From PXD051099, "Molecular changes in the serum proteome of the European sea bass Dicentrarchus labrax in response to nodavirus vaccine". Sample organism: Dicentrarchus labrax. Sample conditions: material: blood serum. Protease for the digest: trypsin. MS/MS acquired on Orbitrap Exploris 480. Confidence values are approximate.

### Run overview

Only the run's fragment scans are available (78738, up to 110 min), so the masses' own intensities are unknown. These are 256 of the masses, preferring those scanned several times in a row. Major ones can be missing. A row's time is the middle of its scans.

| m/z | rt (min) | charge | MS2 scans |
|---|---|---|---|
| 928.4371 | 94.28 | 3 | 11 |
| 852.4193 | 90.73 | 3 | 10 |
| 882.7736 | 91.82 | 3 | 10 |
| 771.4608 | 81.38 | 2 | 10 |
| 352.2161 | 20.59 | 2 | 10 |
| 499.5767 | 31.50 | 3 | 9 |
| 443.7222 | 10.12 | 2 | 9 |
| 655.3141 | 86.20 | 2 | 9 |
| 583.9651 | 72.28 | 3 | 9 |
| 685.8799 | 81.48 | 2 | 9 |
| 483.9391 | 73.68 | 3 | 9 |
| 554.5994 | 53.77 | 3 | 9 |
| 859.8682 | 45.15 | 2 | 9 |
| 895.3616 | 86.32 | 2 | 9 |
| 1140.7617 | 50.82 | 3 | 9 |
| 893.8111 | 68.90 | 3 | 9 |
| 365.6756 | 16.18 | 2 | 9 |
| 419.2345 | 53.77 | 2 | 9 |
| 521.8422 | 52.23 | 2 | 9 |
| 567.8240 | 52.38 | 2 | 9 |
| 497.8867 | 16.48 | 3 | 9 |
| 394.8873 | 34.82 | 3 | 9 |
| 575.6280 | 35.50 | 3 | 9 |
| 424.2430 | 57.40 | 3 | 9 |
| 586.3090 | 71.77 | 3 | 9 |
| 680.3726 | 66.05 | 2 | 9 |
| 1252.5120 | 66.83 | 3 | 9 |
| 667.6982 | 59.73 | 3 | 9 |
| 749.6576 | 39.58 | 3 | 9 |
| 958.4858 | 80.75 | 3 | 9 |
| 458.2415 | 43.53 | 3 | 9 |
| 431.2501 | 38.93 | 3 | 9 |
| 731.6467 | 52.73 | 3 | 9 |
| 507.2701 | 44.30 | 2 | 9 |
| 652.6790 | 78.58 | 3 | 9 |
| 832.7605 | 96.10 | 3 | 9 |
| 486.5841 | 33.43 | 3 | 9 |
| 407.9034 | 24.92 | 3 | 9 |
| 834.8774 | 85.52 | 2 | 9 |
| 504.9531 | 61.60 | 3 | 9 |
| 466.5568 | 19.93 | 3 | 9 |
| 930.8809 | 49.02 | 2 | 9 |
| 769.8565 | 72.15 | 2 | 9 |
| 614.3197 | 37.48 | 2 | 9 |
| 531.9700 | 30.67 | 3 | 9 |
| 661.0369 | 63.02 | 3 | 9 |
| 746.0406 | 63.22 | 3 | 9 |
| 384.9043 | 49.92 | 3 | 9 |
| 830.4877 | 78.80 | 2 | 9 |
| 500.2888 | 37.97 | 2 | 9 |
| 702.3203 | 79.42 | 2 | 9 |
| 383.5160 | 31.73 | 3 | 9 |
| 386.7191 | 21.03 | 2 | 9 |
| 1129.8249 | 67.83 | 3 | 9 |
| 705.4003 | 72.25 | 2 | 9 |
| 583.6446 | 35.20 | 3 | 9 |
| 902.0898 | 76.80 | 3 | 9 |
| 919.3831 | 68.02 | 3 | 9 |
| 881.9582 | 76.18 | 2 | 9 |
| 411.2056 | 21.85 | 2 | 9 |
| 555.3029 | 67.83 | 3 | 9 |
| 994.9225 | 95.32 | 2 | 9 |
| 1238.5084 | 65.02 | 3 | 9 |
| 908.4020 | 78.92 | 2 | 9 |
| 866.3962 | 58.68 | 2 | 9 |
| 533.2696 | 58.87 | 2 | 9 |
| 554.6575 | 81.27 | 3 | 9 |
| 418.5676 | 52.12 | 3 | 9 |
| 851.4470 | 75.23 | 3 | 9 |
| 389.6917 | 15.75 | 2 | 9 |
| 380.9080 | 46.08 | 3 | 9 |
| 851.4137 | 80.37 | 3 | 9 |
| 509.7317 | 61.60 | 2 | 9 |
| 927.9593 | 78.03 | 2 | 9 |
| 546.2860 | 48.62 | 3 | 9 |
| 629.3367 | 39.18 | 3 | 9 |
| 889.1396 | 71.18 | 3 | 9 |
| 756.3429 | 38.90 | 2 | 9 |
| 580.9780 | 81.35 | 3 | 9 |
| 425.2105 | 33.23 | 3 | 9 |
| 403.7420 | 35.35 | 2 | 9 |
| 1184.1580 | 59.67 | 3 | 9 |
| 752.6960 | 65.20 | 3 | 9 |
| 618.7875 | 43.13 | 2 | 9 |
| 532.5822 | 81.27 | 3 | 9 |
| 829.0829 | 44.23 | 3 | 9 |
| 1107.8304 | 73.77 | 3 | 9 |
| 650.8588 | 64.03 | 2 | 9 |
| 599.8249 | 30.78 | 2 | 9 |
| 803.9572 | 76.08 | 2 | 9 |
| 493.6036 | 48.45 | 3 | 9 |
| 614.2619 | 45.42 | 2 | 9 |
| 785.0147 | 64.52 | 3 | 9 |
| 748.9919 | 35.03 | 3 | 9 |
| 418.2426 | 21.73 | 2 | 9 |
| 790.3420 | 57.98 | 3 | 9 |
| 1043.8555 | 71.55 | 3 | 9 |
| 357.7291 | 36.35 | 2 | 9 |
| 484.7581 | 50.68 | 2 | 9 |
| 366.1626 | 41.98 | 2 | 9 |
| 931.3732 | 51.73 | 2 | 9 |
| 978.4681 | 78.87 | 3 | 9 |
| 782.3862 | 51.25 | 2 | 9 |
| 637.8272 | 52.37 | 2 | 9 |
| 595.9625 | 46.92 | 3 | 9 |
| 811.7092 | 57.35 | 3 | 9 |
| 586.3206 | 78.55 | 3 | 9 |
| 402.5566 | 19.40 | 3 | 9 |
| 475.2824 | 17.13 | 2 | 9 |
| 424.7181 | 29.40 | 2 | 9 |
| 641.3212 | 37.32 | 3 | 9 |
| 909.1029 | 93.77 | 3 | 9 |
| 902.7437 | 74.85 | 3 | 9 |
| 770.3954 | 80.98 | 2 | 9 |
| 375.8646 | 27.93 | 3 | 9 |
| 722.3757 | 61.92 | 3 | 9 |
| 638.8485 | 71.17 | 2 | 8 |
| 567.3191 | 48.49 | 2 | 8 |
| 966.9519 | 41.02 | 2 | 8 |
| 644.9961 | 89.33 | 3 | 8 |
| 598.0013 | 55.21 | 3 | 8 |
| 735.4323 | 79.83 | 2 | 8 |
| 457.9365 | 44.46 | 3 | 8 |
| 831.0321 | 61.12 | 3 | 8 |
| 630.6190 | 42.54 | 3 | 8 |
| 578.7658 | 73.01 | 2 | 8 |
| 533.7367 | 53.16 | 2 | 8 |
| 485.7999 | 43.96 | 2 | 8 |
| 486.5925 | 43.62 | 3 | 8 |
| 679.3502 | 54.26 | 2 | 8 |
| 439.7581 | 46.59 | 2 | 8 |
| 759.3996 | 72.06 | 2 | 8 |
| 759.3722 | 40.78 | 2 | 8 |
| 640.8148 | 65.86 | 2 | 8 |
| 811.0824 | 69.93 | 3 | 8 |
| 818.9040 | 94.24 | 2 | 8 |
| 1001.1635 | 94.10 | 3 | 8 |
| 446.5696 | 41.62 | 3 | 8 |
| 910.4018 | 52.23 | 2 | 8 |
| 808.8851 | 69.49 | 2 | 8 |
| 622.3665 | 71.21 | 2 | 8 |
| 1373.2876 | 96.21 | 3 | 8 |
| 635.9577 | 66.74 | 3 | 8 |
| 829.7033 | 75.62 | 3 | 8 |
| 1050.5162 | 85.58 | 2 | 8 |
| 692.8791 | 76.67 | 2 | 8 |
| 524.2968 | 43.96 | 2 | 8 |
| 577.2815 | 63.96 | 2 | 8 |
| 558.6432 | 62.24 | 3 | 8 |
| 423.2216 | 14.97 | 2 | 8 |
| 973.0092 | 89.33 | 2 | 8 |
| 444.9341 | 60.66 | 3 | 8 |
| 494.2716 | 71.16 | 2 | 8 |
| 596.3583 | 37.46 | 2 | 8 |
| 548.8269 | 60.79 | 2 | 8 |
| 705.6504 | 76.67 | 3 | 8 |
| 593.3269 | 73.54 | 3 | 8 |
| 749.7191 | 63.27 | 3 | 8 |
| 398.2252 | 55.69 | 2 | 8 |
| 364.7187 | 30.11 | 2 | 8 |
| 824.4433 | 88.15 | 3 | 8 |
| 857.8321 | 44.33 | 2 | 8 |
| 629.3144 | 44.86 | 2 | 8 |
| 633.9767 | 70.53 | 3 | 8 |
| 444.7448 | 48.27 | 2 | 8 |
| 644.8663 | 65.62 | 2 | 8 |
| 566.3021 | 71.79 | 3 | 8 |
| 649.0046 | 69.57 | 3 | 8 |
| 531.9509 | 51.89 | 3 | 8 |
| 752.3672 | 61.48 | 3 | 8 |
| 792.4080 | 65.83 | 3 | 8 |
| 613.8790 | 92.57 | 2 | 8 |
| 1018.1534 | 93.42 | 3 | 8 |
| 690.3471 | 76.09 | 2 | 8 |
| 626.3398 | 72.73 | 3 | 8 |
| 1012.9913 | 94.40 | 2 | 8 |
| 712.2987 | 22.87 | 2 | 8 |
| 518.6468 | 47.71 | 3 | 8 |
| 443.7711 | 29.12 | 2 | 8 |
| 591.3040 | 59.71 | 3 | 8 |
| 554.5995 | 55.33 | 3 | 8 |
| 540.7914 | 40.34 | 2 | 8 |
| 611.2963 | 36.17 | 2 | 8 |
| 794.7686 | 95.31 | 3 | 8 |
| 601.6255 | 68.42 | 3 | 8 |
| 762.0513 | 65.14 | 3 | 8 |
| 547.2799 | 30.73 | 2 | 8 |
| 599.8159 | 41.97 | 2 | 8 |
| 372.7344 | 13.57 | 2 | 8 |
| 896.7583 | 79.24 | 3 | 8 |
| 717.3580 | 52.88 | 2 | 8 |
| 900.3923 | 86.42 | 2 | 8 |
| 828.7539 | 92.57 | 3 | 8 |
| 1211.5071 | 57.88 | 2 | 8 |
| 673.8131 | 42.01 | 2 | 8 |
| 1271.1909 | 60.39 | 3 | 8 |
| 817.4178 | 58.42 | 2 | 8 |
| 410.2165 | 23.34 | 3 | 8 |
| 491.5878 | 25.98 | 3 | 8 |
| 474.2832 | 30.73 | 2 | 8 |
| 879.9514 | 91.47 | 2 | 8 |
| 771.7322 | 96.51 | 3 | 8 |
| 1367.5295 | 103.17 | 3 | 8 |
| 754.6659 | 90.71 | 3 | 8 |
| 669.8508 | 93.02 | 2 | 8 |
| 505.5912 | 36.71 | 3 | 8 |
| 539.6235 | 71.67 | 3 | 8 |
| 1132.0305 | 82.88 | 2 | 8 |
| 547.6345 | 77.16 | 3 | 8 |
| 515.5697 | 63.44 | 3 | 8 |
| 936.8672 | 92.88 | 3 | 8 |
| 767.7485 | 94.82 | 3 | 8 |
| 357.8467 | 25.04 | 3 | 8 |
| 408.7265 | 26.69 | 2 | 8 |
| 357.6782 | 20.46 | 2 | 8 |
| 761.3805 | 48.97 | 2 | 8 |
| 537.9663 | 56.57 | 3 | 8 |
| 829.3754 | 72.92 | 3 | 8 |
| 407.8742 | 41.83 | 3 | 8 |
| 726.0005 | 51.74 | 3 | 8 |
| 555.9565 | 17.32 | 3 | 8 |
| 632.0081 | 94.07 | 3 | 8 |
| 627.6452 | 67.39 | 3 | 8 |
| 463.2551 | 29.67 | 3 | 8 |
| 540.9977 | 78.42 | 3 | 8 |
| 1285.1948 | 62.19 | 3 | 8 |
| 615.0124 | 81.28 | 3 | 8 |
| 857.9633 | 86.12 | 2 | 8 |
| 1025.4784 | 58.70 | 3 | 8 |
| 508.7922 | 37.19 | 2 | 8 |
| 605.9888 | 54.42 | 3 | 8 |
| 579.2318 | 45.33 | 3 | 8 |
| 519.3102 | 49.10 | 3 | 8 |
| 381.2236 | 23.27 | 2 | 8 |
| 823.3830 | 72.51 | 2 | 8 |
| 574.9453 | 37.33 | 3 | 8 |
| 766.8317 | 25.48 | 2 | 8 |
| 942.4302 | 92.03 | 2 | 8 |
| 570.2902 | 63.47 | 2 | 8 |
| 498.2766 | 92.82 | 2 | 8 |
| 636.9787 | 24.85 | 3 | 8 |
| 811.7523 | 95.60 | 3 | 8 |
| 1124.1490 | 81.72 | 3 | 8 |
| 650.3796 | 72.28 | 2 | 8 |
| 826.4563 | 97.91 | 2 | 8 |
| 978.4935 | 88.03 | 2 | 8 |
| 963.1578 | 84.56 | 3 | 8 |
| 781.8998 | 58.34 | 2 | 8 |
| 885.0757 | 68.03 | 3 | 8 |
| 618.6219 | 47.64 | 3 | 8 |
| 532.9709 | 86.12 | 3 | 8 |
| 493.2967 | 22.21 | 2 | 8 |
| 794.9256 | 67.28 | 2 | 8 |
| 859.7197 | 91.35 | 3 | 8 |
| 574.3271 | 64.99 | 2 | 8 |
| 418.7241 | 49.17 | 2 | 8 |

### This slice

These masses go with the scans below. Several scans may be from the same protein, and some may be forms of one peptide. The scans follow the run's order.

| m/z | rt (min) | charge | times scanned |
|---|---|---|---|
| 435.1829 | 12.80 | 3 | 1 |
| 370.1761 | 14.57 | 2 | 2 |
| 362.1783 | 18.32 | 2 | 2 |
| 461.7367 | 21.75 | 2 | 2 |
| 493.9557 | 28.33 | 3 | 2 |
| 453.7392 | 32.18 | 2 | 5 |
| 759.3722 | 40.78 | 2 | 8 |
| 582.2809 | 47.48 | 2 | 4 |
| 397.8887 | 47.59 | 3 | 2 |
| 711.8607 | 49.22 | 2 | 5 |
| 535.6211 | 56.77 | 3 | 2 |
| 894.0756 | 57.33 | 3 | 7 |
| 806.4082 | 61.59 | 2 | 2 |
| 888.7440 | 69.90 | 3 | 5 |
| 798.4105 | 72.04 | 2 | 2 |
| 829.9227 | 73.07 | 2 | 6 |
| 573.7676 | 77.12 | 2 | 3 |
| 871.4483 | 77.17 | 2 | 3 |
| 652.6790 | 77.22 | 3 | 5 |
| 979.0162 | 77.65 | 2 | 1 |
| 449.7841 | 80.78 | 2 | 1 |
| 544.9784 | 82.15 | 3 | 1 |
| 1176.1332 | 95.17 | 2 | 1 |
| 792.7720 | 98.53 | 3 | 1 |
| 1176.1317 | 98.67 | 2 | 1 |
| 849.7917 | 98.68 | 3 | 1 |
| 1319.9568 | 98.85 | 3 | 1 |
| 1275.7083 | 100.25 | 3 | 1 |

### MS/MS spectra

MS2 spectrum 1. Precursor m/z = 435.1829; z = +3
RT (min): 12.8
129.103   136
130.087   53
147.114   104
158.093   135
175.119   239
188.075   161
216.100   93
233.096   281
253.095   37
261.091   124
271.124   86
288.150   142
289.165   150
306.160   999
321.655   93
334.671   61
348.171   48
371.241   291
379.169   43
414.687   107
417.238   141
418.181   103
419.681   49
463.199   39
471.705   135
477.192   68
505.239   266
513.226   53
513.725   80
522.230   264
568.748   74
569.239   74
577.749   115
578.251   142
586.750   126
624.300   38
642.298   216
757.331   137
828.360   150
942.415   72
Ranked matches:
#1 METNADHSENR (firm)
Interpreted peaks: {"y1-NH3": 158.093, "y1": 175.119, "int. TN": 216.100, "a2": 233.096, "int. DH": 253.095, "b2": 261.091, "y2": 289.165, "y5(2+)": 321.655, "y6(2+)": 379.169, "y7(2+)": 414.687, "y8-NH3(2+)": 463.199, "y8(2+)": 471.705, "y4": 505.239, "y9-H2O(2+)": 513.226, "y9-NH3(2+)": 513.725, "y9(2+)": 522.230, "y10-H2O(2+)": 577.749, "y10-H2O(2+) M+1": 578.251, "y10(2+)": 586.750, "y5": 642.298, "y6": 757.331, "y7": 828.360, "y8": 942.415}

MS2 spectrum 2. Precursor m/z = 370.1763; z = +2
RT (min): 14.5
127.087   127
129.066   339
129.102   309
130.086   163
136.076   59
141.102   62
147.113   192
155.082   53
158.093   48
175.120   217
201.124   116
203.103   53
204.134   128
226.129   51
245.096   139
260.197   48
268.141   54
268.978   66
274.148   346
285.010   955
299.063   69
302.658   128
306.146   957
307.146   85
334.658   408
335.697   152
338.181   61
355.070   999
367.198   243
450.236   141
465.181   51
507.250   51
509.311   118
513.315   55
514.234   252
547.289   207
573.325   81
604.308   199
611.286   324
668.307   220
Ranked matches:
#1 AGPM(ox)YGK (firm)
Interpreted peaks: {"b2": 129.066, "y1-H2O": 129.102, "y1-NH3": 130.086, "immonium Y": 136.076, "y1": 147.113, "y2": 204.134, "y5-CH4SO(2+)": 274.148, "y6-CH4SO(2+)": 302.658, "y5(2+)": 306.146, "y6(2+)": 334.658, "y3": 367.198, "y4-CH4SO": 450.236, "int. GPM(ox)Y": 465.181, "y4": 514.234, "y5-CH4SO": 547.289, "y6-CH4SO": 604.308, "y5": 611.286, "y6": 668.307}

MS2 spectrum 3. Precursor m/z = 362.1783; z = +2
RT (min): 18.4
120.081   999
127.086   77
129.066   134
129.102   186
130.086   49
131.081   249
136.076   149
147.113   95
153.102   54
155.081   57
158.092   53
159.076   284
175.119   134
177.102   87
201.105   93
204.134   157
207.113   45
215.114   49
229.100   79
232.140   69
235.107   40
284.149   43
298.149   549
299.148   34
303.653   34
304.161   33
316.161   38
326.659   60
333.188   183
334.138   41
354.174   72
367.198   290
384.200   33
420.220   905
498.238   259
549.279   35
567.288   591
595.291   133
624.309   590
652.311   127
Relative to scan 2, the neutral mass is about 16.00 Da lighter. Shared peaks include scan 2's b2, y1, y2 and y3. Shifted by that mass, divided by the ion's charge: scan 2's y4 to 498.238, y5 to 595.291, y5(2+) to 298.149, y6 to 652.311, y6(2+) to 326.659.
Ranked matches:
#1 AGPMYGK (firm)
Interpreted peaks: {"b2": 129.066, "y1-H2O": 129.102, "y1-NH3": 130.086, "immonium Y": 136.076, "y1": 147.113, "y2": 204.134, "y5(2+)": 298.149, "y6(2+)": 326.659, "y3": 367.198, "y4": 498.238, "y5": 595.291, "y6": 652.311}

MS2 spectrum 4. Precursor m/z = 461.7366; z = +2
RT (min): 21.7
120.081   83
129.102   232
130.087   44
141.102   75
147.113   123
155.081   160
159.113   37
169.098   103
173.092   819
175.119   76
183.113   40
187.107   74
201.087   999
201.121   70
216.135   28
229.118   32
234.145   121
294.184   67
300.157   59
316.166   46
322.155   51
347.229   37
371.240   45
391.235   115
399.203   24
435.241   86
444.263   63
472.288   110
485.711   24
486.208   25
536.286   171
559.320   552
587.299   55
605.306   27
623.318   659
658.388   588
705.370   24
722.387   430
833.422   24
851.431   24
Ranked matches:
#1 AEVSTLM(ox)R (firm)
Interpreted peaks: {"int. VS-CO": 159.113, "int. VS-H2O": 169.098, "a2": 173.092, "y1": 175.119, "int. VS": 187.107, "b2": 201.087, "int. EV": 229.118, "b3": 300.157, "y2": 322.155, "y3-CH4SO": 371.240, "y3": 435.241, "y4-CH4SO": 472.288, "y4": 536.286, "y5-CH4SO": 559.320, "y5-H2O": 605.306, "y5": 623.318, "y6-CH4SO": 658.388, "y6": 722.387, "y7-H2O": 833.422, "y7": 851.431}

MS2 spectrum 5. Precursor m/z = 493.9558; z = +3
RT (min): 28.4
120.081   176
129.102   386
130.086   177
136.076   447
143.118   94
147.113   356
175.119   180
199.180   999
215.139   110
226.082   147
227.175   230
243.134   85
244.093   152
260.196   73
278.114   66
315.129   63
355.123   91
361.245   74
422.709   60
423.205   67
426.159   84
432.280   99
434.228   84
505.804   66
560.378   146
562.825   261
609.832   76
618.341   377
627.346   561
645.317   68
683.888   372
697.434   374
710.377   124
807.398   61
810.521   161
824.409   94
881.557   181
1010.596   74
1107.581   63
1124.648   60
Ranked matches:
#1 LLENEAIHKATLK (firm)
Interpreted peaks: {"y1-H2O": 129.102, "y1-NH3": 130.086, "y1": 147.113, "a2": 199.180, "int. TL": 215.139, "int. EN-H2O": 226.082, "b2": 227.175, "int. LE": 243.134, "int. EN": 244.093, "y2": 260.196, "int. NEA": 315.129, "y3": 361.245, "y4": 432.280, "y9(2+)": 505.804, "y5": 560.378, "y10(2+)": 562.825, "y11-H2O(2+)": 618.341, "y11(2+)": 627.346, "y12(2+)": 683.888, "y6": 697.434, "y7": 810.521, "y8": 881.557, "y9": 1010.596, "y10": 1124.648}

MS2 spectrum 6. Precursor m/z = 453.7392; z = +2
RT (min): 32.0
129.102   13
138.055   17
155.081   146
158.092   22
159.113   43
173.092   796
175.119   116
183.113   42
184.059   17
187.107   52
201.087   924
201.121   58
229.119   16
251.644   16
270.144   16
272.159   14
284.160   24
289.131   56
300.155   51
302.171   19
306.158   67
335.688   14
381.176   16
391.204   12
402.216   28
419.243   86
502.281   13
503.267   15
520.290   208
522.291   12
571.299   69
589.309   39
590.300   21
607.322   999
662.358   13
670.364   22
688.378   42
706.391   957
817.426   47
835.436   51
Against scan 4, this peptide measures about 15.99 Da lighter. Shared peaks include that scan's b2, b3 and y1. Shifted by that mass: scan 4's y2 to 306.158, y3 to 419.243, y4 to 520.290, y5 to 607.322, y6 to 706.391.
Ranked matches:
#1 AEVSTLMR (firm)
Interpreted peaks: {"y1-NH3": 158.092, "int. VS-CO": 159.113, "a2": 173.092, "y1": 175.119, "int. VS": 187.107, "b2": 201.087, "int. EV": 229.119, "y4-H2O(2+)": 251.644, "a3": 272.159, "int. STL-H2O": 284.160, "y2-NH3": 289.131, "b3": 300.155, "int. STL": 302.171, "y2": 306.158, "y3-NH3": 402.216, "y3": 419.243, "y4-H2O": 502.281, "y4-NH3": 503.267, "y4": 520.290, "y5-H2O": 589.309, "y5-NH3": 590.300, "y5": 607.322, "y6-H2O": 688.378, "y6": 706.391, "y7-H2O": 817.426, "y7": 835.436}

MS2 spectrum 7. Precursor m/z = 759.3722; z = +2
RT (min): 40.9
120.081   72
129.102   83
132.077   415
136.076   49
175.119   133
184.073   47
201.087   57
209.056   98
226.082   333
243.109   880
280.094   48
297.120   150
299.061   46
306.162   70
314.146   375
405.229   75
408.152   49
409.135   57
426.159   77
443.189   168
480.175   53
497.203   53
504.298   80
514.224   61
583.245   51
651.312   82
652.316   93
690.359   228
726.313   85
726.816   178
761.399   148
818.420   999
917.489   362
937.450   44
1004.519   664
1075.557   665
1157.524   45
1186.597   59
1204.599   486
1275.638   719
Ranked matches:
#1 NQAEASVGAGEVVMR (firm)
Interpreted peaks: {"y1": 175.119, "int. AE": 201.087, "b2-NH3": 226.082, "b2": 243.109, "b3-NH3": 297.120, "y2": 306.162, "b3": 314.146, "y3": 405.229, "b4-NH3": 426.159, "b4": 443.189, "b5-NH3": 497.203, "y4": 504.298, "b5": 514.224, "b6-H2O": 583.245, "y6": 690.359, "y7": 761.399, "y8": 818.420, "y9": 917.489, "y10": 1004.519, "y11": 1075.557, "y12-H2O": 1186.597, "y12": 1204.599, "y13": 1275.638}

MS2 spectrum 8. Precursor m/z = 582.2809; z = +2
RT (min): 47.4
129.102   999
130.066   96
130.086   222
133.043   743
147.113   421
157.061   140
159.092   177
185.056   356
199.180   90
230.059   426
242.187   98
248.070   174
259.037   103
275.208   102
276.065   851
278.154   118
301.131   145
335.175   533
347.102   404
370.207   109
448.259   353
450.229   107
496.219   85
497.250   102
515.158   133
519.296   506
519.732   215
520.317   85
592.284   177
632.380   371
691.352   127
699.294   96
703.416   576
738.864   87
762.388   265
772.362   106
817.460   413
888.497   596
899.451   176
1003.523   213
Ranked matches:
#1 C(cam)DANALALGMK (firm)
Interpreted peaks: {"y1-H2O": 129.102, "y1-NH3": 130.086, "a1": 133.043, "y1": 147.113, "a2": 248.070, "b2": 276.065, "y2": 278.154, "y3": 335.175, "b3": 347.102, "int. ANAL": 370.207, "y4": 448.259, "b5-NH3": 515.158, "y5": 519.296, "y6": 632.380, "y7": 703.416, "y8": 817.460, "y9": 888.497, "y10": 1003.523}

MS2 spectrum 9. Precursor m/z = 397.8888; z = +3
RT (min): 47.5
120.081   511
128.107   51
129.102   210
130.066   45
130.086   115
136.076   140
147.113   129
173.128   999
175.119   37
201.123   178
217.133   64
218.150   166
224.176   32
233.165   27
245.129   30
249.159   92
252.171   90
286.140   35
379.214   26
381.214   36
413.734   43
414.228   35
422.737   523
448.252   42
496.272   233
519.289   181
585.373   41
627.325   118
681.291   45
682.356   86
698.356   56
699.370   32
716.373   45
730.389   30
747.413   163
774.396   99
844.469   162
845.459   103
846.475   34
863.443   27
Ranked matches:
#1 SIFPFRPEAK (firm)
Interpreted peaks: {"immonium F": 120.081, "y1-H2O": 129.102, "y1-NH3": 130.086, "y1": 147.113, "a2": 173.128, "b2": 201.123, "int. FP-CO": 217.133, "y2": 218.150, "int. FP": 245.129, "y7-H2O(2+)": 413.734, "b7-H2O(2+)": 414.228, "y7(2+)": 422.737, "y8(2+)": 496.272, "int. PFRPE": 627.325, "y6-NH3": 730.389, "y6": 747.413, "y7": 844.469, "b7": 845.459}

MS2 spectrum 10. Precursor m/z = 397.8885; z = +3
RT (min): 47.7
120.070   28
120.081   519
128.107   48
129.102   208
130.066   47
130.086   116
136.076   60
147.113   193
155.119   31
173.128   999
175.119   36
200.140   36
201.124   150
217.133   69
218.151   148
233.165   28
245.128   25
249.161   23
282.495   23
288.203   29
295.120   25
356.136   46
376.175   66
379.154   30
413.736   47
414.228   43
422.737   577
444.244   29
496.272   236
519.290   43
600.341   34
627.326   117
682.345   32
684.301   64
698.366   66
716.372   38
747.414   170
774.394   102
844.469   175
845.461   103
Same precursor as scan 9 and at about the same time. Recurring here: scan 9's b2, b7, y1, y2, y6, y7, y7(2+) and y8(2+).
Ranked matches:
#1 SIFPFRPEAK (firm)
Interpreted peaks: {"immonium F": 120.081, "y1-H2O": 129.102, "y1-NH3": 130.086, "y1": 147.113, "a2": 173.128, "y2-H2O": 200.140, "b2": 201.124, "int. FP-CO": 217.133, "y2": 218.151, "int. FP": 245.128, "y7-H2O(2+)": 413.736, "b7-H2O(2+)": 414.228, "y7(2+)": 422.737, "y4": 444.244, "y8(2+)": 496.272, "y5": 600.341, "int. PFRPE": 627.326, "int. PFRPEA": 698.366, "y6": 747.414, "y7": 844.469, "b7": 845.461}

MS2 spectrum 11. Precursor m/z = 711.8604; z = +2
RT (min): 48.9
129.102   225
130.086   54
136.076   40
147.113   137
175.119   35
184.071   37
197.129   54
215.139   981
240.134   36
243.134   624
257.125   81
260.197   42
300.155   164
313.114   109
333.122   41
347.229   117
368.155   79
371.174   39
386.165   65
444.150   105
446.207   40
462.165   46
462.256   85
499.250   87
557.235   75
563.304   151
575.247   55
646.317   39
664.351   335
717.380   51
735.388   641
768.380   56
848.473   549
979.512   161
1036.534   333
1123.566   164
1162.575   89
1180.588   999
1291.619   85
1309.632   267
Ranked matches:
#1 IEGSGMLATTDSIK (firm)
Interpreted peaks: {"y1-H2O": 129.102, "y1-NH3": 130.086, "y1": 147.113, "a2": 215.139, "b2": 243.134, "y2": 260.197, "b3": 300.155, "int. GSGM": 333.122, "y3": 347.229, "y4": 462.256, "b6-H2O": 557.235, "y5": 563.304, "b6": 575.247, "y13-H2O(2+)": 646.317, "y6": 664.351, "y7-H2O": 717.380, "y7": 735.388, "y8": 848.473, "y9": 979.512, "y10": 1036.534, "y11": 1123.566, "y12-H2O": 1162.575, "y12": 1180.588, "y13-H2O": 1291.619, "y13": 1309.632}

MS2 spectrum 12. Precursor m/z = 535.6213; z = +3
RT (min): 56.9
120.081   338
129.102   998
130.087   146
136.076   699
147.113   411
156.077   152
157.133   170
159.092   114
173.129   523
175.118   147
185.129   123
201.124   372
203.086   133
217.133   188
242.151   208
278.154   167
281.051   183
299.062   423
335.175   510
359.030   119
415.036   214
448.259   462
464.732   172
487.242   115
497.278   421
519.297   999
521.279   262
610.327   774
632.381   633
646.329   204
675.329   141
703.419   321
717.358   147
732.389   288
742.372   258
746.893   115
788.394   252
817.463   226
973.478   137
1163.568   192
Relative to scan 8, the neutral mass is about 441.29 Da heavier. The peaks in common include scan 8's y1, y2, y3, y4, y5, y6, y7 and y8. Shifted by that mass: scan 8's b2 to 717.358 (b6 here), b3 to 788.394 (b7 here).
Ranked matches:
#1 LSLKC(cam)DANALALGMK (firm)
Interpreted peaks: {"y1-H2O": 129.102, "y1-NH3": 130.087, "y1": 147.113, "int. AL-CO": 157.133, "a2": 173.129, "int. AL": 185.129, "b2": 201.124, "int. ALG": 242.151, "y2": 278.154, "y3": 335.175, "y4": 448.259, "b9(2+)": 487.242, "y5": 519.297, "y6": 632.381, "y12(2+)": 646.329, "y7": 703.419, "b6": 717.358, "b7": 788.394, "y8": 817.463, "b9": 973.478}

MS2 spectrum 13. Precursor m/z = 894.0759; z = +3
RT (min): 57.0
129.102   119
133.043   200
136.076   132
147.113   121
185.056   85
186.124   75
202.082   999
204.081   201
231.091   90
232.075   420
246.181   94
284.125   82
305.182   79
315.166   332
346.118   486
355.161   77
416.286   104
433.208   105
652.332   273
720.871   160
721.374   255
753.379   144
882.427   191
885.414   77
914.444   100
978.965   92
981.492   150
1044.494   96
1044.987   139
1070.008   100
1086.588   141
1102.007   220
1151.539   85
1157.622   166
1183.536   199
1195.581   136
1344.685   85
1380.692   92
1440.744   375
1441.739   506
Ranked matches:
#1 SNLYDMEASM(ox)AAGKDVVETPSYSAK (firm)
Interpreted peaks: {"y1-H2O": 129.102, "immonium Y": 136.076, "y1": 147.113, "b2-NH3": 185.056, "int. GK": 186.124, "b2": 202.082, "y3": 305.182, "b3": 315.166, "y6": 652.332, "y7": 753.379, "y8": 882.427, "y18(2+)": 914.444, "y19(2+)": 978.965, "y9": 981.492, "y20(2+)": 1044.494, "y20(2+) M+1": 1044.987, "y21(2+)": 1102.007, "y22-CH4SO(2+)": 1151.539, "y22(2+)": 1183.536, "y11": 1195.581, "y13": 1380.692}
Probably co-isolated: C(cam)ANPGEASSYYAVAVVK/2 at m/z 893.43, with b2 232.075, y2 246.181, b3 346.118, y4 416.286, y10 1086.588, y11 1157.622, y14 1440.744

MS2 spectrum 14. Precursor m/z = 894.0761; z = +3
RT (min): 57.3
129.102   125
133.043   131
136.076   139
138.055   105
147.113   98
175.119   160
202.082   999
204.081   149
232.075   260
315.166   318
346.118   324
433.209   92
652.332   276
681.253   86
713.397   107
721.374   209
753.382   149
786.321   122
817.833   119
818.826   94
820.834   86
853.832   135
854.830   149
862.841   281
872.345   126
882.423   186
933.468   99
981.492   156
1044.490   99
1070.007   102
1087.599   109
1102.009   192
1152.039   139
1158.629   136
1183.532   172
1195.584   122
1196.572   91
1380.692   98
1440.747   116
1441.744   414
The same precursor as scan 13 and at about the same time. The peaks in common include that scan's y7, y8, y9, y11, y13, y20(2+), y21(2+) and y22(2+).
Ranked matches:
#1 SNLYDMEASM(ox)AAGKDVVETPSYSAK (tentative)
#2 SNLYDM(ox)EASMAAGKDVVETPSYSAK (tentative)
The peaks do not settle the modification site.
Interpreted peaks (best match): {"y1-H2O": 129.102, "immonium Y": 136.076, "y1": 147.113, "b2": 202.082, "b3": 315.166, "y6": 652.332, "y7": 753.382, "y8": 882.423, "y9": 981.492, "y20(2+)": 1044.490, "y21-CH4SO(2+)": 1070.007, "y21(2+)": 1102.009, "y22(2+)": 1183.532, "y11": 1195.584, "y13": 1380.692}

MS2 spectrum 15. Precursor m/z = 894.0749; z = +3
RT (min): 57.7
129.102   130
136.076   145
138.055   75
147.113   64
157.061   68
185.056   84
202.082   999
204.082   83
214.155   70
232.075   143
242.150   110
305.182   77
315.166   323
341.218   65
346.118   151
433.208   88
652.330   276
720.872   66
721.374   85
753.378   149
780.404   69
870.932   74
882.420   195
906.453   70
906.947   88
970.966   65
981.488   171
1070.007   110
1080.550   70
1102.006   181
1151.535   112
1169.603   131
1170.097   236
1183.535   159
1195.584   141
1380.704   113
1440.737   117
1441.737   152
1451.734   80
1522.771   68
Same precursor as scan 13. A modification may sit on another residue here, which would move the fragments between the two sites. The peaks in common include scan 13's y6, y7, y8, y9, y11, y13, y21(2+) and y22(2+).
Ranked matches:
#1 SNLYDM(ox)EASMAAGKDVVETPSYSAK (firm)
Interpreted peaks: {"y1-H2O": 129.102, "immonium Y": 136.076, "y1": 147.113, "b2-NH3": 185.056, "b2": 202.082, "y3": 305.182, "b3": 315.166, "y6": 652.330, "y7": 753.378, "y17(2+)": 870.932, "y8": 882.420, "y18(2+)": 906.453, "y19(2+)": 970.966, "y9": 981.488, "y10": 1080.550, "y21(2+)": 1102.006, "y22-CH4SO(2+)": 1151.535, "y22(2+)": 1183.535, "y11": 1195.584, "y13": 1380.704, "y14": 1451.734, "y15": 1522.771}

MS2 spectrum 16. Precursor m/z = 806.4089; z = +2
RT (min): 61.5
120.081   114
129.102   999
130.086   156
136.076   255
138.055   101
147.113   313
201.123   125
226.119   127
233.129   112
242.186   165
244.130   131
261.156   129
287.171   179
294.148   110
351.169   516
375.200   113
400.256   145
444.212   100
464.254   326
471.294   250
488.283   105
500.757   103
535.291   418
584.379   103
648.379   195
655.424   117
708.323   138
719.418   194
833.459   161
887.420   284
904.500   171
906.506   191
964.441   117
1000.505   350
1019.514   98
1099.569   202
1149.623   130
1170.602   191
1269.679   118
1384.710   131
Ranked matches:
#1 LSLKC(triox)DANALALGM(ox)K (fair)
Interpreted peaks: {"y1-H2O": 129.102, "y1-NH3": 130.086, "y1": 147.113, "b2": 201.123, "y3-CH4SO": 287.171, "y2": 294.148, "y3": 351.169, "y4-CH4SO": 400.256, "y4": 464.254, "y5-CH4SO": 471.294, "y5": 535.291, "y6-CH4SO": 584.379, "y6": 648.379, "b6": 708.323, "y7": 719.418, "y8": 833.459, "y9": 904.500, "b9": 964.441, "y10": 1019.514}

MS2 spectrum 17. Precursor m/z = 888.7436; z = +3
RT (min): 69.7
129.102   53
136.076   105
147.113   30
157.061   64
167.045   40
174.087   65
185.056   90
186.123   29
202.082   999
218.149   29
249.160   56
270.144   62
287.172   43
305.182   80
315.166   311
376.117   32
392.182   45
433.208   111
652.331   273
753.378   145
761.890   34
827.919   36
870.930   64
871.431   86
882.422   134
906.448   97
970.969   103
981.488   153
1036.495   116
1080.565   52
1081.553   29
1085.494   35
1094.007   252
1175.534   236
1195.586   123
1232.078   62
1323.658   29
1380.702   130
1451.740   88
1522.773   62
Relative to scan 15, this peptide measures about 15.99 Da lighter. Shared peaks include scan 15's y10, y11, y13, y14, y15, y17(2+), y18(2+) and y19(2+). Moved by the same mass, divided by the ion's charge: that scan's y21(2+) to 1094.007, y22(2+) to 1175.534.
Ranked matches:
#1 SNLYDMEASMAAGKDVVETPSYSAK (firm)
Interpreted peaks: {"y1-H2O": 129.102, "immonium Y": 136.076, "y1": 147.113, "a2": 174.087, "b2-NH3": 185.056, "int. GK": 186.123, "b2": 202.082, "y2": 218.149, "a3": 287.172, "y3": 305.182, "b3": 315.166, "int. DME": 376.117, "int. LYD": 392.182, "y6": 652.331, "y7": 753.378, "y15(2+)": 761.890, "y17(2+)": 870.930, "y17(2+) M+1": 871.431, "y8": 882.422, "y18(2+)": 906.448, "y19(2+)": 970.969, "y9": 981.488, "y20(2+)": 1036.495, "y10": 1080.565, "y21-NH3(2+)": 1085.494, "y21(2+)": 1094.007, "y22(2+)": 1175.534, "y11": 1195.586, "y23(2+)": 1232.078, "y13": 1380.702, "y14": 1451.740, "y15": 1522.773}

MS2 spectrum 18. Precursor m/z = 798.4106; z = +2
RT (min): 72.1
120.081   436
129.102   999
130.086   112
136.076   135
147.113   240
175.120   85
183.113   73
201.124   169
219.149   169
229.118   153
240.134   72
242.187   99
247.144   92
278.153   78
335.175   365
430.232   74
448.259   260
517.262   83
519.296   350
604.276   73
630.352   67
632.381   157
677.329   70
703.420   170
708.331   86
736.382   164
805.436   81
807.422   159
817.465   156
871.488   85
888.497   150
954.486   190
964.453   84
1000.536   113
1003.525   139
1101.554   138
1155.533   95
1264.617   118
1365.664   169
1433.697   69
Against scan 12, this peptide measures about 9.04 Da lighter. Recurring here: that scan's y1, y2, y3, y4, y5, y6, y7 and y8. Shifted by that mass: that scan's b6 to 708.331.
Ranked matches:
#1 LSLKC(triox)DANALALGMK (fair)
Interpreted peaks: {"y1-H2O": 129.102, "y1-NH3": 130.086, "y1": 147.113, "b2-H2O": 183.113, "b2": 201.124, "int. LK": 242.187, "y2": 278.153, "y3": 335.175, "y4": 448.259, "y5": 519.296, "y6": 632.381, "y7": 703.420, "b6": 708.331, "y8": 817.465, "y9": 888.497, "y10": 1003.525}

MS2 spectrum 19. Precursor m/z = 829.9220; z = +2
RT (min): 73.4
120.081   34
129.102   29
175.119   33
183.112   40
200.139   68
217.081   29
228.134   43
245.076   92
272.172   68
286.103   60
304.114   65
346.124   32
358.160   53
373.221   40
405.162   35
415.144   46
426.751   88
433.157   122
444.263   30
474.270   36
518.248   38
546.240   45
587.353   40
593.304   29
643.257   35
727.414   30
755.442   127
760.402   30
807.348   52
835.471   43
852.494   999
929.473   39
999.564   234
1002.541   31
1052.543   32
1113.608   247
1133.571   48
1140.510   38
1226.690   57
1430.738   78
Ranked matches:
#1 STDELNFPPALTTPR (firm)
Interpreted peaks: {"immonium F": 120.081, "y1": 175.119, "int. LN-CO": 200.139, "int. TD": 217.081, "int. LN": 228.134, "int. DE": 245.076, "y2": 272.172, "b3-H2O": 286.103, "b3": 304.114, "int. TDE": 346.124, "int. DEL": 358.160, "y3": 373.221, "a4": 405.162, "b4-H2O": 415.144, "y8(2+)": 426.751, "b4": 433.157, "y4": 474.270, "a5": 518.248, "b5": 546.240, "y5": 587.353, "b6-NH3": 643.257, "y7": 755.442, "b7": 807.348, "y8-NH3": 835.471, "y8": 852.494, "y9": 999.564, "y10": 1113.608, "y11": 1226.690}

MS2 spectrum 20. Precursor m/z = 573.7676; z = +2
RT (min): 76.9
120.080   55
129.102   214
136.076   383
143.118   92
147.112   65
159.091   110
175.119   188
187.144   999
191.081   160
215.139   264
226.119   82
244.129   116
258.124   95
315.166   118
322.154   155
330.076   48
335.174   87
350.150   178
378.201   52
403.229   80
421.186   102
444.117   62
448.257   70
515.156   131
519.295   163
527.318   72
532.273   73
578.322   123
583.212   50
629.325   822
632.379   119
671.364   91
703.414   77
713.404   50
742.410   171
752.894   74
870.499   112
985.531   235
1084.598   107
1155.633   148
Compared with scan 8, the neutral mass is about 17.03 Da lighter. Recurring here: scan 8's y1, y3, y4, y5, y6 and y7. Shifted by that mass: that scan's b3 to 330.076.
Ranked matches:
#1 C(pyrocam)DANALALGMK (fair)
Interpreted peaks: {"y1-H2O": 129.102, "y1": 147.112, "b3": 330.076, "y3": 335.174, "b4": 444.117, "y4": 448.257, "b5": 515.156, "y5": 519.295, "y6": 632.379, "y7": 703.414}

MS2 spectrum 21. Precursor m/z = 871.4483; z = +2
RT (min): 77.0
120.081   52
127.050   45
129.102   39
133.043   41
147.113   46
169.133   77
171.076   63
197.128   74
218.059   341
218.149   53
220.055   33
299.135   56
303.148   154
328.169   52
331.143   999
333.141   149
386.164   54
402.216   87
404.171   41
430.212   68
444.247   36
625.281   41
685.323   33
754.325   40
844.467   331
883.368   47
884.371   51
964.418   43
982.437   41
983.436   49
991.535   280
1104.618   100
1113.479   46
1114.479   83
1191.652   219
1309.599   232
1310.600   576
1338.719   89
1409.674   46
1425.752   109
Relative to scan 9, this peptide measures about 550.24 Da heavier. Shared peaks include that scan's y1, y2 and y7.
Ranked matches:
#1 STQSFSIFPFRPEAK (firm)
Interpreted peaks: {"immonium F": 120.081, "y1-H2O": 129.102, "y1": 147.113, "b2-H2O": 171.076, "y2": 218.149, "b3-H2O": 299.135, "b4-H2O": 386.164, "y4": 444.247, "y7": 844.467, "y8": 991.535, "y9": 1104.618, "y10": 1191.652, "y11": 1338.719, "y12": 1425.752}

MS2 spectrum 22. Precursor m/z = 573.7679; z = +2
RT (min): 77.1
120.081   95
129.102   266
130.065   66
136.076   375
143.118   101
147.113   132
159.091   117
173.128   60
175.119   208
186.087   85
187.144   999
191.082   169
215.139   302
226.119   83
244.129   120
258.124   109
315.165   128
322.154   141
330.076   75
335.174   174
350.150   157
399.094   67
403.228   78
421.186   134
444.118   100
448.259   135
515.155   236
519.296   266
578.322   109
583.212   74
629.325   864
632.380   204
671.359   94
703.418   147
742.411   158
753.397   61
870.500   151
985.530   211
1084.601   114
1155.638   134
Against scan 8, this peptide measures about 17.03 Da lighter. Shared peaks include scan 8's y1, y3, y4, y5, y6 and y7. Shifted by that mass: scan 8's b3 to 330.076.
Ranked matches:
#1 C(pyrocam)DANALALGMK (fair)
Interpreted peaks: {"y1-H2O": 129.102, "y1": 147.113, "b3": 330.076, "y3": 335.174, "b4": 444.118, "y4": 448.259, "b5": 515.155, "y5": 519.296, "y6": 632.380, "y7": 703.418}

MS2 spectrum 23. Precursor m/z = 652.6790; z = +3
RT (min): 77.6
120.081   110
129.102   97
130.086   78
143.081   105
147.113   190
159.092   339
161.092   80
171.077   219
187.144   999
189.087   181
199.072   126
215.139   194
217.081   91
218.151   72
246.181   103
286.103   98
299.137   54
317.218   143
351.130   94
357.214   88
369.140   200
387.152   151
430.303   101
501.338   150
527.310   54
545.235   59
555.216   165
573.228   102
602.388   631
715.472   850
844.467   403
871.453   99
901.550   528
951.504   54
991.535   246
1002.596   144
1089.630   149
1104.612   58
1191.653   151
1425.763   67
Against scan 21, the neutral mass is about 214.13 Da heavier. The peaks in common include that scan's y1, y2, y7, y8, y9, y10 and y12.
Ranked matches:
#1 TISTQSFSIFPFRPEAK (firm)
Interpreted peaks: {"immonium F": 120.081, "y1-H2O": 129.102, "y1-NH3": 130.086, "y1": 147.113, "a2": 187.144, "b2": 215.139, "y2": 218.151, "y7": 844.467, "y15(2+)": 871.453, "y8": 991.535, "y9": 1104.612, "y10": 1191.653, "y12": 1425.763}
Probably co-isolated: ESSTWLTALAVK/2 at m/z 653.36, with b2 217.081, y2 246.181, y3 317.218, y4 430.303, y5 501.338, y6 602.388, y7 715.472, y8 901.550, y9 1002.596, y10 1089.630

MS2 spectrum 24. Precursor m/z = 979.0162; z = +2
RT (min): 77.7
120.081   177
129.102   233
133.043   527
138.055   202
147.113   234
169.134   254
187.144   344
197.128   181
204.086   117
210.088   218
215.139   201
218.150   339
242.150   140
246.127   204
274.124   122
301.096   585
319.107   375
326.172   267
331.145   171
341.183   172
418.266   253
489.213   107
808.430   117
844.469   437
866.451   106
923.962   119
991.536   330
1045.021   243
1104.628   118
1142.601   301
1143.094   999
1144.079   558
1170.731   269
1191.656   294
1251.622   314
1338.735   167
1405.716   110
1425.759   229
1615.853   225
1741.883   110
Ranked matches:
#1 TISTQSFSIFPFRPEAK at M+1 (firm)
Interpreted peaks: {"immonium F": 120.081, "y1-H2O": 129.102, "y1": 147.113, "a2": 187.144, "b2-H2O": 197.128, "b2": 215.139, "y2": 218.150, "y7": 844.469, "y8": 991.536, "y9": 1104.628, "y10": 1191.656, "y11": 1338.735, "y12": 1425.759, "y15": 1741.883}

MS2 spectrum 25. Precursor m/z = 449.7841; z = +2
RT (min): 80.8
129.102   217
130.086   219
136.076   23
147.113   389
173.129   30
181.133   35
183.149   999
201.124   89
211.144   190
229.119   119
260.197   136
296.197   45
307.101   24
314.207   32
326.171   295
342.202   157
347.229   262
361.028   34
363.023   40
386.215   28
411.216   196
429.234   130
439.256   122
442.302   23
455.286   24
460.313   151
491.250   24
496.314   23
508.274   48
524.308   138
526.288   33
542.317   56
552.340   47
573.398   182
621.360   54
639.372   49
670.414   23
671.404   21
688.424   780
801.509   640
Ranked matches:
#1 PLDILSIK (firm)
Interpreted peaks: {"y1-H2O": 129.102, "y1-NH3": 130.086, "y1": 147.113, "int. LS-CO": 173.129, "a2": 183.149, "int. LS": 201.124, "b2": 211.144, "int. LD": 229.119, "y2": 260.197, "int. ILS-H2O": 296.197, "int. ILS": 314.207, "b3": 326.171, "int. LDI": 342.202, "y3": 347.229, "int. DILS": 429.234, "b4": 439.256, "y4-H2O": 442.302, "int. LDIL": 455.286, "y4": 460.313, "b5": 552.340, "y5": 573.398, "b6-H2O": 621.360, "b6": 639.372, "y6-H2O": 670.414, "y6-NH3": 671.404, "y6": 688.424, "y7": 801.509}

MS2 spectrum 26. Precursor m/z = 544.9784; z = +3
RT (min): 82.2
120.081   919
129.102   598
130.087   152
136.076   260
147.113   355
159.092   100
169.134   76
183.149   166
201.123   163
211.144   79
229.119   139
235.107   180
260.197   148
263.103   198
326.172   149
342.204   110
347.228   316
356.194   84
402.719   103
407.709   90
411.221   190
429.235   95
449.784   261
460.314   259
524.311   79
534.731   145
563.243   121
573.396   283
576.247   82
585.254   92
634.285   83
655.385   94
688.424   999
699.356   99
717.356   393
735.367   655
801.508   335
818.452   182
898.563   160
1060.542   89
Compared with scan 25, the neutral mass is about 734.36 Da heavier. The peaks in common include that scan's y1, y2, y3, y4, y5, y6 and y7.
Ranked matches:
#1 FDVKGTSPLDILSIK (firm)
Interpreted peaks: {"immonium F": 120.081, "y1-H2O": 129.102, "y1-NH3": 130.087, "y1": 147.113, "int. PL-CO": 183.149, "int. LS": 201.123, "int. PL": 211.144, "int. LD": 229.119, "a2": 235.107, "y2": 260.197, "b2": 263.103, "int. PLD": 326.172, "int. LDI": 342.204, "y3": 347.228, "b8-H2O(2+)": 407.709, "int. DILS": 429.235, "y8(2+)": 449.784, "y4": 460.314, "y5": 573.396, "y6": 688.424, "b7-H2O": 717.356, "b7": 735.367, "y7": 801.508, "y8": 898.563}

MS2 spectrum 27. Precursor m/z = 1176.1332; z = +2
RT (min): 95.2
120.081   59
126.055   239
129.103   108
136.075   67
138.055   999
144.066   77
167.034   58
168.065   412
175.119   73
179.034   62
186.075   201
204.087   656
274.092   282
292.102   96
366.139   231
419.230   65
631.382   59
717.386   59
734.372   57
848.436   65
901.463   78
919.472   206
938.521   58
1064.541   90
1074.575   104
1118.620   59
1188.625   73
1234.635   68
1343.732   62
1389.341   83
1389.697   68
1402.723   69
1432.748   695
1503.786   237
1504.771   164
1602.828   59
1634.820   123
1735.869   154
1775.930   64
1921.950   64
Ranked matches:
#1 VYSLLTASLDVNGLAVNSDATVK at M+1 (tentative)
Interpreted peaks: {"y1-H2O": 129.103, "immonium Y": 136.075, "y7": 734.372, "y11": 1074.575, "y12": 1188.625, "y14": 1402.723, "y16": 1602.828}

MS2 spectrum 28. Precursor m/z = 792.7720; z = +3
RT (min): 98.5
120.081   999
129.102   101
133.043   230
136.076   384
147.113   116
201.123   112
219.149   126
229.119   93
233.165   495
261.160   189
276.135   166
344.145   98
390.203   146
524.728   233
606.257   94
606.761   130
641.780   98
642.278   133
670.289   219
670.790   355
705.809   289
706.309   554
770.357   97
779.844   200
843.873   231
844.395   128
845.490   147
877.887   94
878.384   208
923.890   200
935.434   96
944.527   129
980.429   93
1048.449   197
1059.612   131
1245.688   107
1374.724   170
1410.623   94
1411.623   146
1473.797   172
Ranked matches:
#1 FIEVSITIVEDATISDKINLR (good)
Interpreted peaks: {"immonium F": 120.081, "a2": 233.165, "b2": 261.160, "int. VED": 344.145, "b3": 390.203, "y7": 845.490, "y17(2+)": 944.527, "y9": 1059.612, "y11": 1245.688, "y12": 1374.724, "y13": 1473.797}

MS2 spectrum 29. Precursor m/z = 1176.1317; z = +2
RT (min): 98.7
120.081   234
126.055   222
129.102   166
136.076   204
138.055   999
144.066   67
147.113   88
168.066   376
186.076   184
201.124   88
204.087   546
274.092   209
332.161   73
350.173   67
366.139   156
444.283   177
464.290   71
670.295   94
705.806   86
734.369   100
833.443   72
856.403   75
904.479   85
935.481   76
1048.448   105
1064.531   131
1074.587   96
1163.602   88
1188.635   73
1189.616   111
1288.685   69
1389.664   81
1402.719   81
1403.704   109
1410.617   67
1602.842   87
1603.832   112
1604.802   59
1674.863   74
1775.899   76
Ranked matches:
#1 VYSLLTASLDVN(deam)GLAVNSDATVK (good)
#2 VYSLLTASLDVNGLAVNSDATVK at M+1 (speculative)
Deamidation and a 13C precursor both add about 1 Da.
Interpreted peaks (best match): {"y1-H2O": 129.102, "immonium Y": 136.076, "y1": 147.113, "b3-H2O": 332.161, "b3": 350.173, "y7": 734.369, "y8": 833.443, "y9": 904.479, "y11": 1074.587, "y12": 1189.616, "y13": 1288.685, "y14": 1403.704, "y16": 1603.832, "y17": 1674.863, "y18": 1775.899}

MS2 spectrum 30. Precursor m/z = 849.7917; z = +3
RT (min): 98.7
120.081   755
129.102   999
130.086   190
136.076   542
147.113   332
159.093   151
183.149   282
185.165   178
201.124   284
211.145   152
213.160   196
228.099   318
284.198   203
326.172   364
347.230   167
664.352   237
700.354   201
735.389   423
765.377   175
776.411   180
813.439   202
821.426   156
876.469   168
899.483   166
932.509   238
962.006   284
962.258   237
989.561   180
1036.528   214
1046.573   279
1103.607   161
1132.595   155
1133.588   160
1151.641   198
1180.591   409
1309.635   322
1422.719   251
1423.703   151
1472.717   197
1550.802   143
Relative to scan 11, this peptide measures about 1124.65 Da heavier. Shared peaks include scan 11's y1, y3, y6, y7, y10, y12 and y13.
Ranked matches:
#1 GTSPLDILSIKIEGSGMLATTDSIK (firm)
Interpreted peaks: {"y1-H2O": 129.102, "y1-NH3": 130.086, "y1": 147.113, "b3-H2O": 228.099, "int. PLD": 326.172, "y3": 347.230, "y6": 664.352, "y7": 735.389, "b16-NH3(2+)": 776.411, "y18(2+)": 932.509, "y10": 1036.528, "y20(2+)": 1046.573, "y22(2+)": 1151.641, "y12": 1180.591, "y13": 1309.635, "y14": 1422.719, "y15": 1550.802}

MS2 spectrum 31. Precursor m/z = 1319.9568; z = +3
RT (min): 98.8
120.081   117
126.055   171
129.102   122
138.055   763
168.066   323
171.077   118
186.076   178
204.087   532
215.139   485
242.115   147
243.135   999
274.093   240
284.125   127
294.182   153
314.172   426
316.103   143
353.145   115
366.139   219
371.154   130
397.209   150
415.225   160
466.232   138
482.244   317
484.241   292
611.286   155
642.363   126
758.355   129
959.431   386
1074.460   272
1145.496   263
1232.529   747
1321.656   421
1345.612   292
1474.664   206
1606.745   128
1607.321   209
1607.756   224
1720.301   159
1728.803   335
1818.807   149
Ranked matches:
#1 IEATSPFGLNIALEHTGMSGINTEEISADSNFEGMFK (good)
Interpreted peaks: {"immonium F": 120.081, "y1-H2O": 129.102, "a2": 215.139, "b2": 243.135, "y2": 294.182, "b3": 314.172, "b4-H2O": 397.209, "y4": 482.244, "b5-H2O": 484.241, "y5": 611.286, "int. PFGLNI": 642.363, "y6": 758.355, "y8": 959.431, "y9": 1074.460, "y10": 1145.496, "y11": 1232.529, "y12": 1345.612, "y13": 1474.664, "y30(2+)": 1606.745, "y32-NH3(2+)": 1720.301, "y32(2+)": 1728.803}

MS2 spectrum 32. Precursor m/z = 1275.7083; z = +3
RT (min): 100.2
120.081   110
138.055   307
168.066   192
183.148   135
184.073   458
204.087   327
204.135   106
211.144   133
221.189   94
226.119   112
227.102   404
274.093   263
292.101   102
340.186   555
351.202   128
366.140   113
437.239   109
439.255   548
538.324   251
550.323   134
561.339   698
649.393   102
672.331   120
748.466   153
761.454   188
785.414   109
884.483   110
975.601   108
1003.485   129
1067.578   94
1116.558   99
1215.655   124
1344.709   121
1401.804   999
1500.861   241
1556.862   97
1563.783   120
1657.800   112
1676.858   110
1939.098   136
Ranked matches:
#1 MSLPQFGLEIVSMEIPIPELVVPESLTLSIPLFGK at M+1 (good)
Interpreted peaks: {"immonium F": 120.081, "y2": 204.135, "int. EIP": 340.186, "y3": 351.202, "int. PIPE": 437.239, "int. PELV": 439.255, "int. PELVV": 538.324, "int. PIPEL": 550.323, "y5": 561.339, "int. PIPELV": 649.393, "int. PQFGLE": 672.331, "y7": 761.454, "y9": 975.601, "b9": 1003.485, "b10": 1116.558, "b11": 1215.655, "y13": 1401.804, "y14": 1500.861, "b15-H2O": 1657.800, "y18": 1939.098}

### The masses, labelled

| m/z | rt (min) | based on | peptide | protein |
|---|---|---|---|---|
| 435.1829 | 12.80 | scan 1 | METNADHSENR | apobb.1 |
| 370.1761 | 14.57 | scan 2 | AGPM(ox)YGK | apobb.1 |
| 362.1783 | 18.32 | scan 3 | AGPMYGK | apobb.1 |
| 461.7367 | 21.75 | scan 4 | AEVSTLM(ox)R | apobb.1 |
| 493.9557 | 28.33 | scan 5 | LLENEAIHKATLK | apobb.1 |
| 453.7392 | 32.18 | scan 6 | AEVSTLMR | apobb.1 |
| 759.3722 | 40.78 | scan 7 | NQAEASVGAGEVVMR | apobb.1 |
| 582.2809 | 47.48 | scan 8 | C(cam)DANALALGMK | apobb.1 |
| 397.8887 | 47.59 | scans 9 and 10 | SIFPFRPEAK | apobb.1 |
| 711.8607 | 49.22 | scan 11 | IEGSGMLATTDSIK | apobb.1 |
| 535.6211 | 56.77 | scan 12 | LSLKC(cam)DANALALGMK | apobb.1 |
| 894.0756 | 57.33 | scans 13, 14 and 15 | SNLYDM(ox)EASMAAGKDVVETPSYSAK | apobb.1 |
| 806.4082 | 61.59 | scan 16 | LSLKC(triox)DANALALGM(ox)K (uncertain) | apobb.1, if the peptide is right |
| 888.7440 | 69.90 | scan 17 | SNLYDMEASMAAGKDVVETPSYSAK | apobb.1 |
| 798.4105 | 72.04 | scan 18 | LSLKC(triox)DANALALGMK (uncertain) | apobb.1, if the peptide is right |
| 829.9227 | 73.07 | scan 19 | STDELNFPPALTTPR | apobb.1 |
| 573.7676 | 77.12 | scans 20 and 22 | C(pyrocam)DANALALGMK (uncertain) | apobb.1, if the peptide is right |
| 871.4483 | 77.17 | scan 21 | STQSFSIFPFRPEAK | apobb.1 |
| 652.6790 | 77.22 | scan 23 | TISTQSFSIFPFRPEAK | apobb.1 |
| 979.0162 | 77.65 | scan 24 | TISTQSFSIFPFRPEAK at M+1 | apobb.1 |
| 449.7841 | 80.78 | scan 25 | PLDILSIK | apobb.1 |
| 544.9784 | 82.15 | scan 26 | FDVKGTSPLDILSIK | apobb.1 |
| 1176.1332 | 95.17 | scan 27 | VYSLLTASLDVNGLAVNSDATVK at M+1 (uncertain) | apobb.1, if the peptide is right |
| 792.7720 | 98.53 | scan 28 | FIEVSITIVEDATISDKINLR | apobb.1 |
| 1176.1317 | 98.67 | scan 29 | VYSLLTASLDVN(deam)GLAVNSDATVK | apobb.1 |
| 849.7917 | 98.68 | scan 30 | GTSPLDILSIKIEGSGMLATTDSIK | apobb.1 |
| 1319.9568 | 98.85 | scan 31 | IEATSPFGLNIALEHTGMSGINTEEISADSNFEGMFK | apobb.1 |
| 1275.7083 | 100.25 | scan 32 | MSLPQFGLEIVSMEIPIPELVVPESLTLSIPLFGK at M+1 | apobb.1 |

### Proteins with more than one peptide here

- Scans 1, 2, 3, 4, 5, 6, 7, 8, 9, 10, 11, 12, 13, 14, 15, 17, 19, 21, 23, 24, 25, 26, 28, 29, 30, 31 and 32: 20 peptides of Vitellogenin domain-containing protein (apobb.1, A0A8C4GX89). These scans cover residues 1259-1370, 1381-1401, 1406-1466, 1519-1533 and 1536-1597 of its 3807 residues. Scans 16, 18, 20, 22 and 27 may belong here too.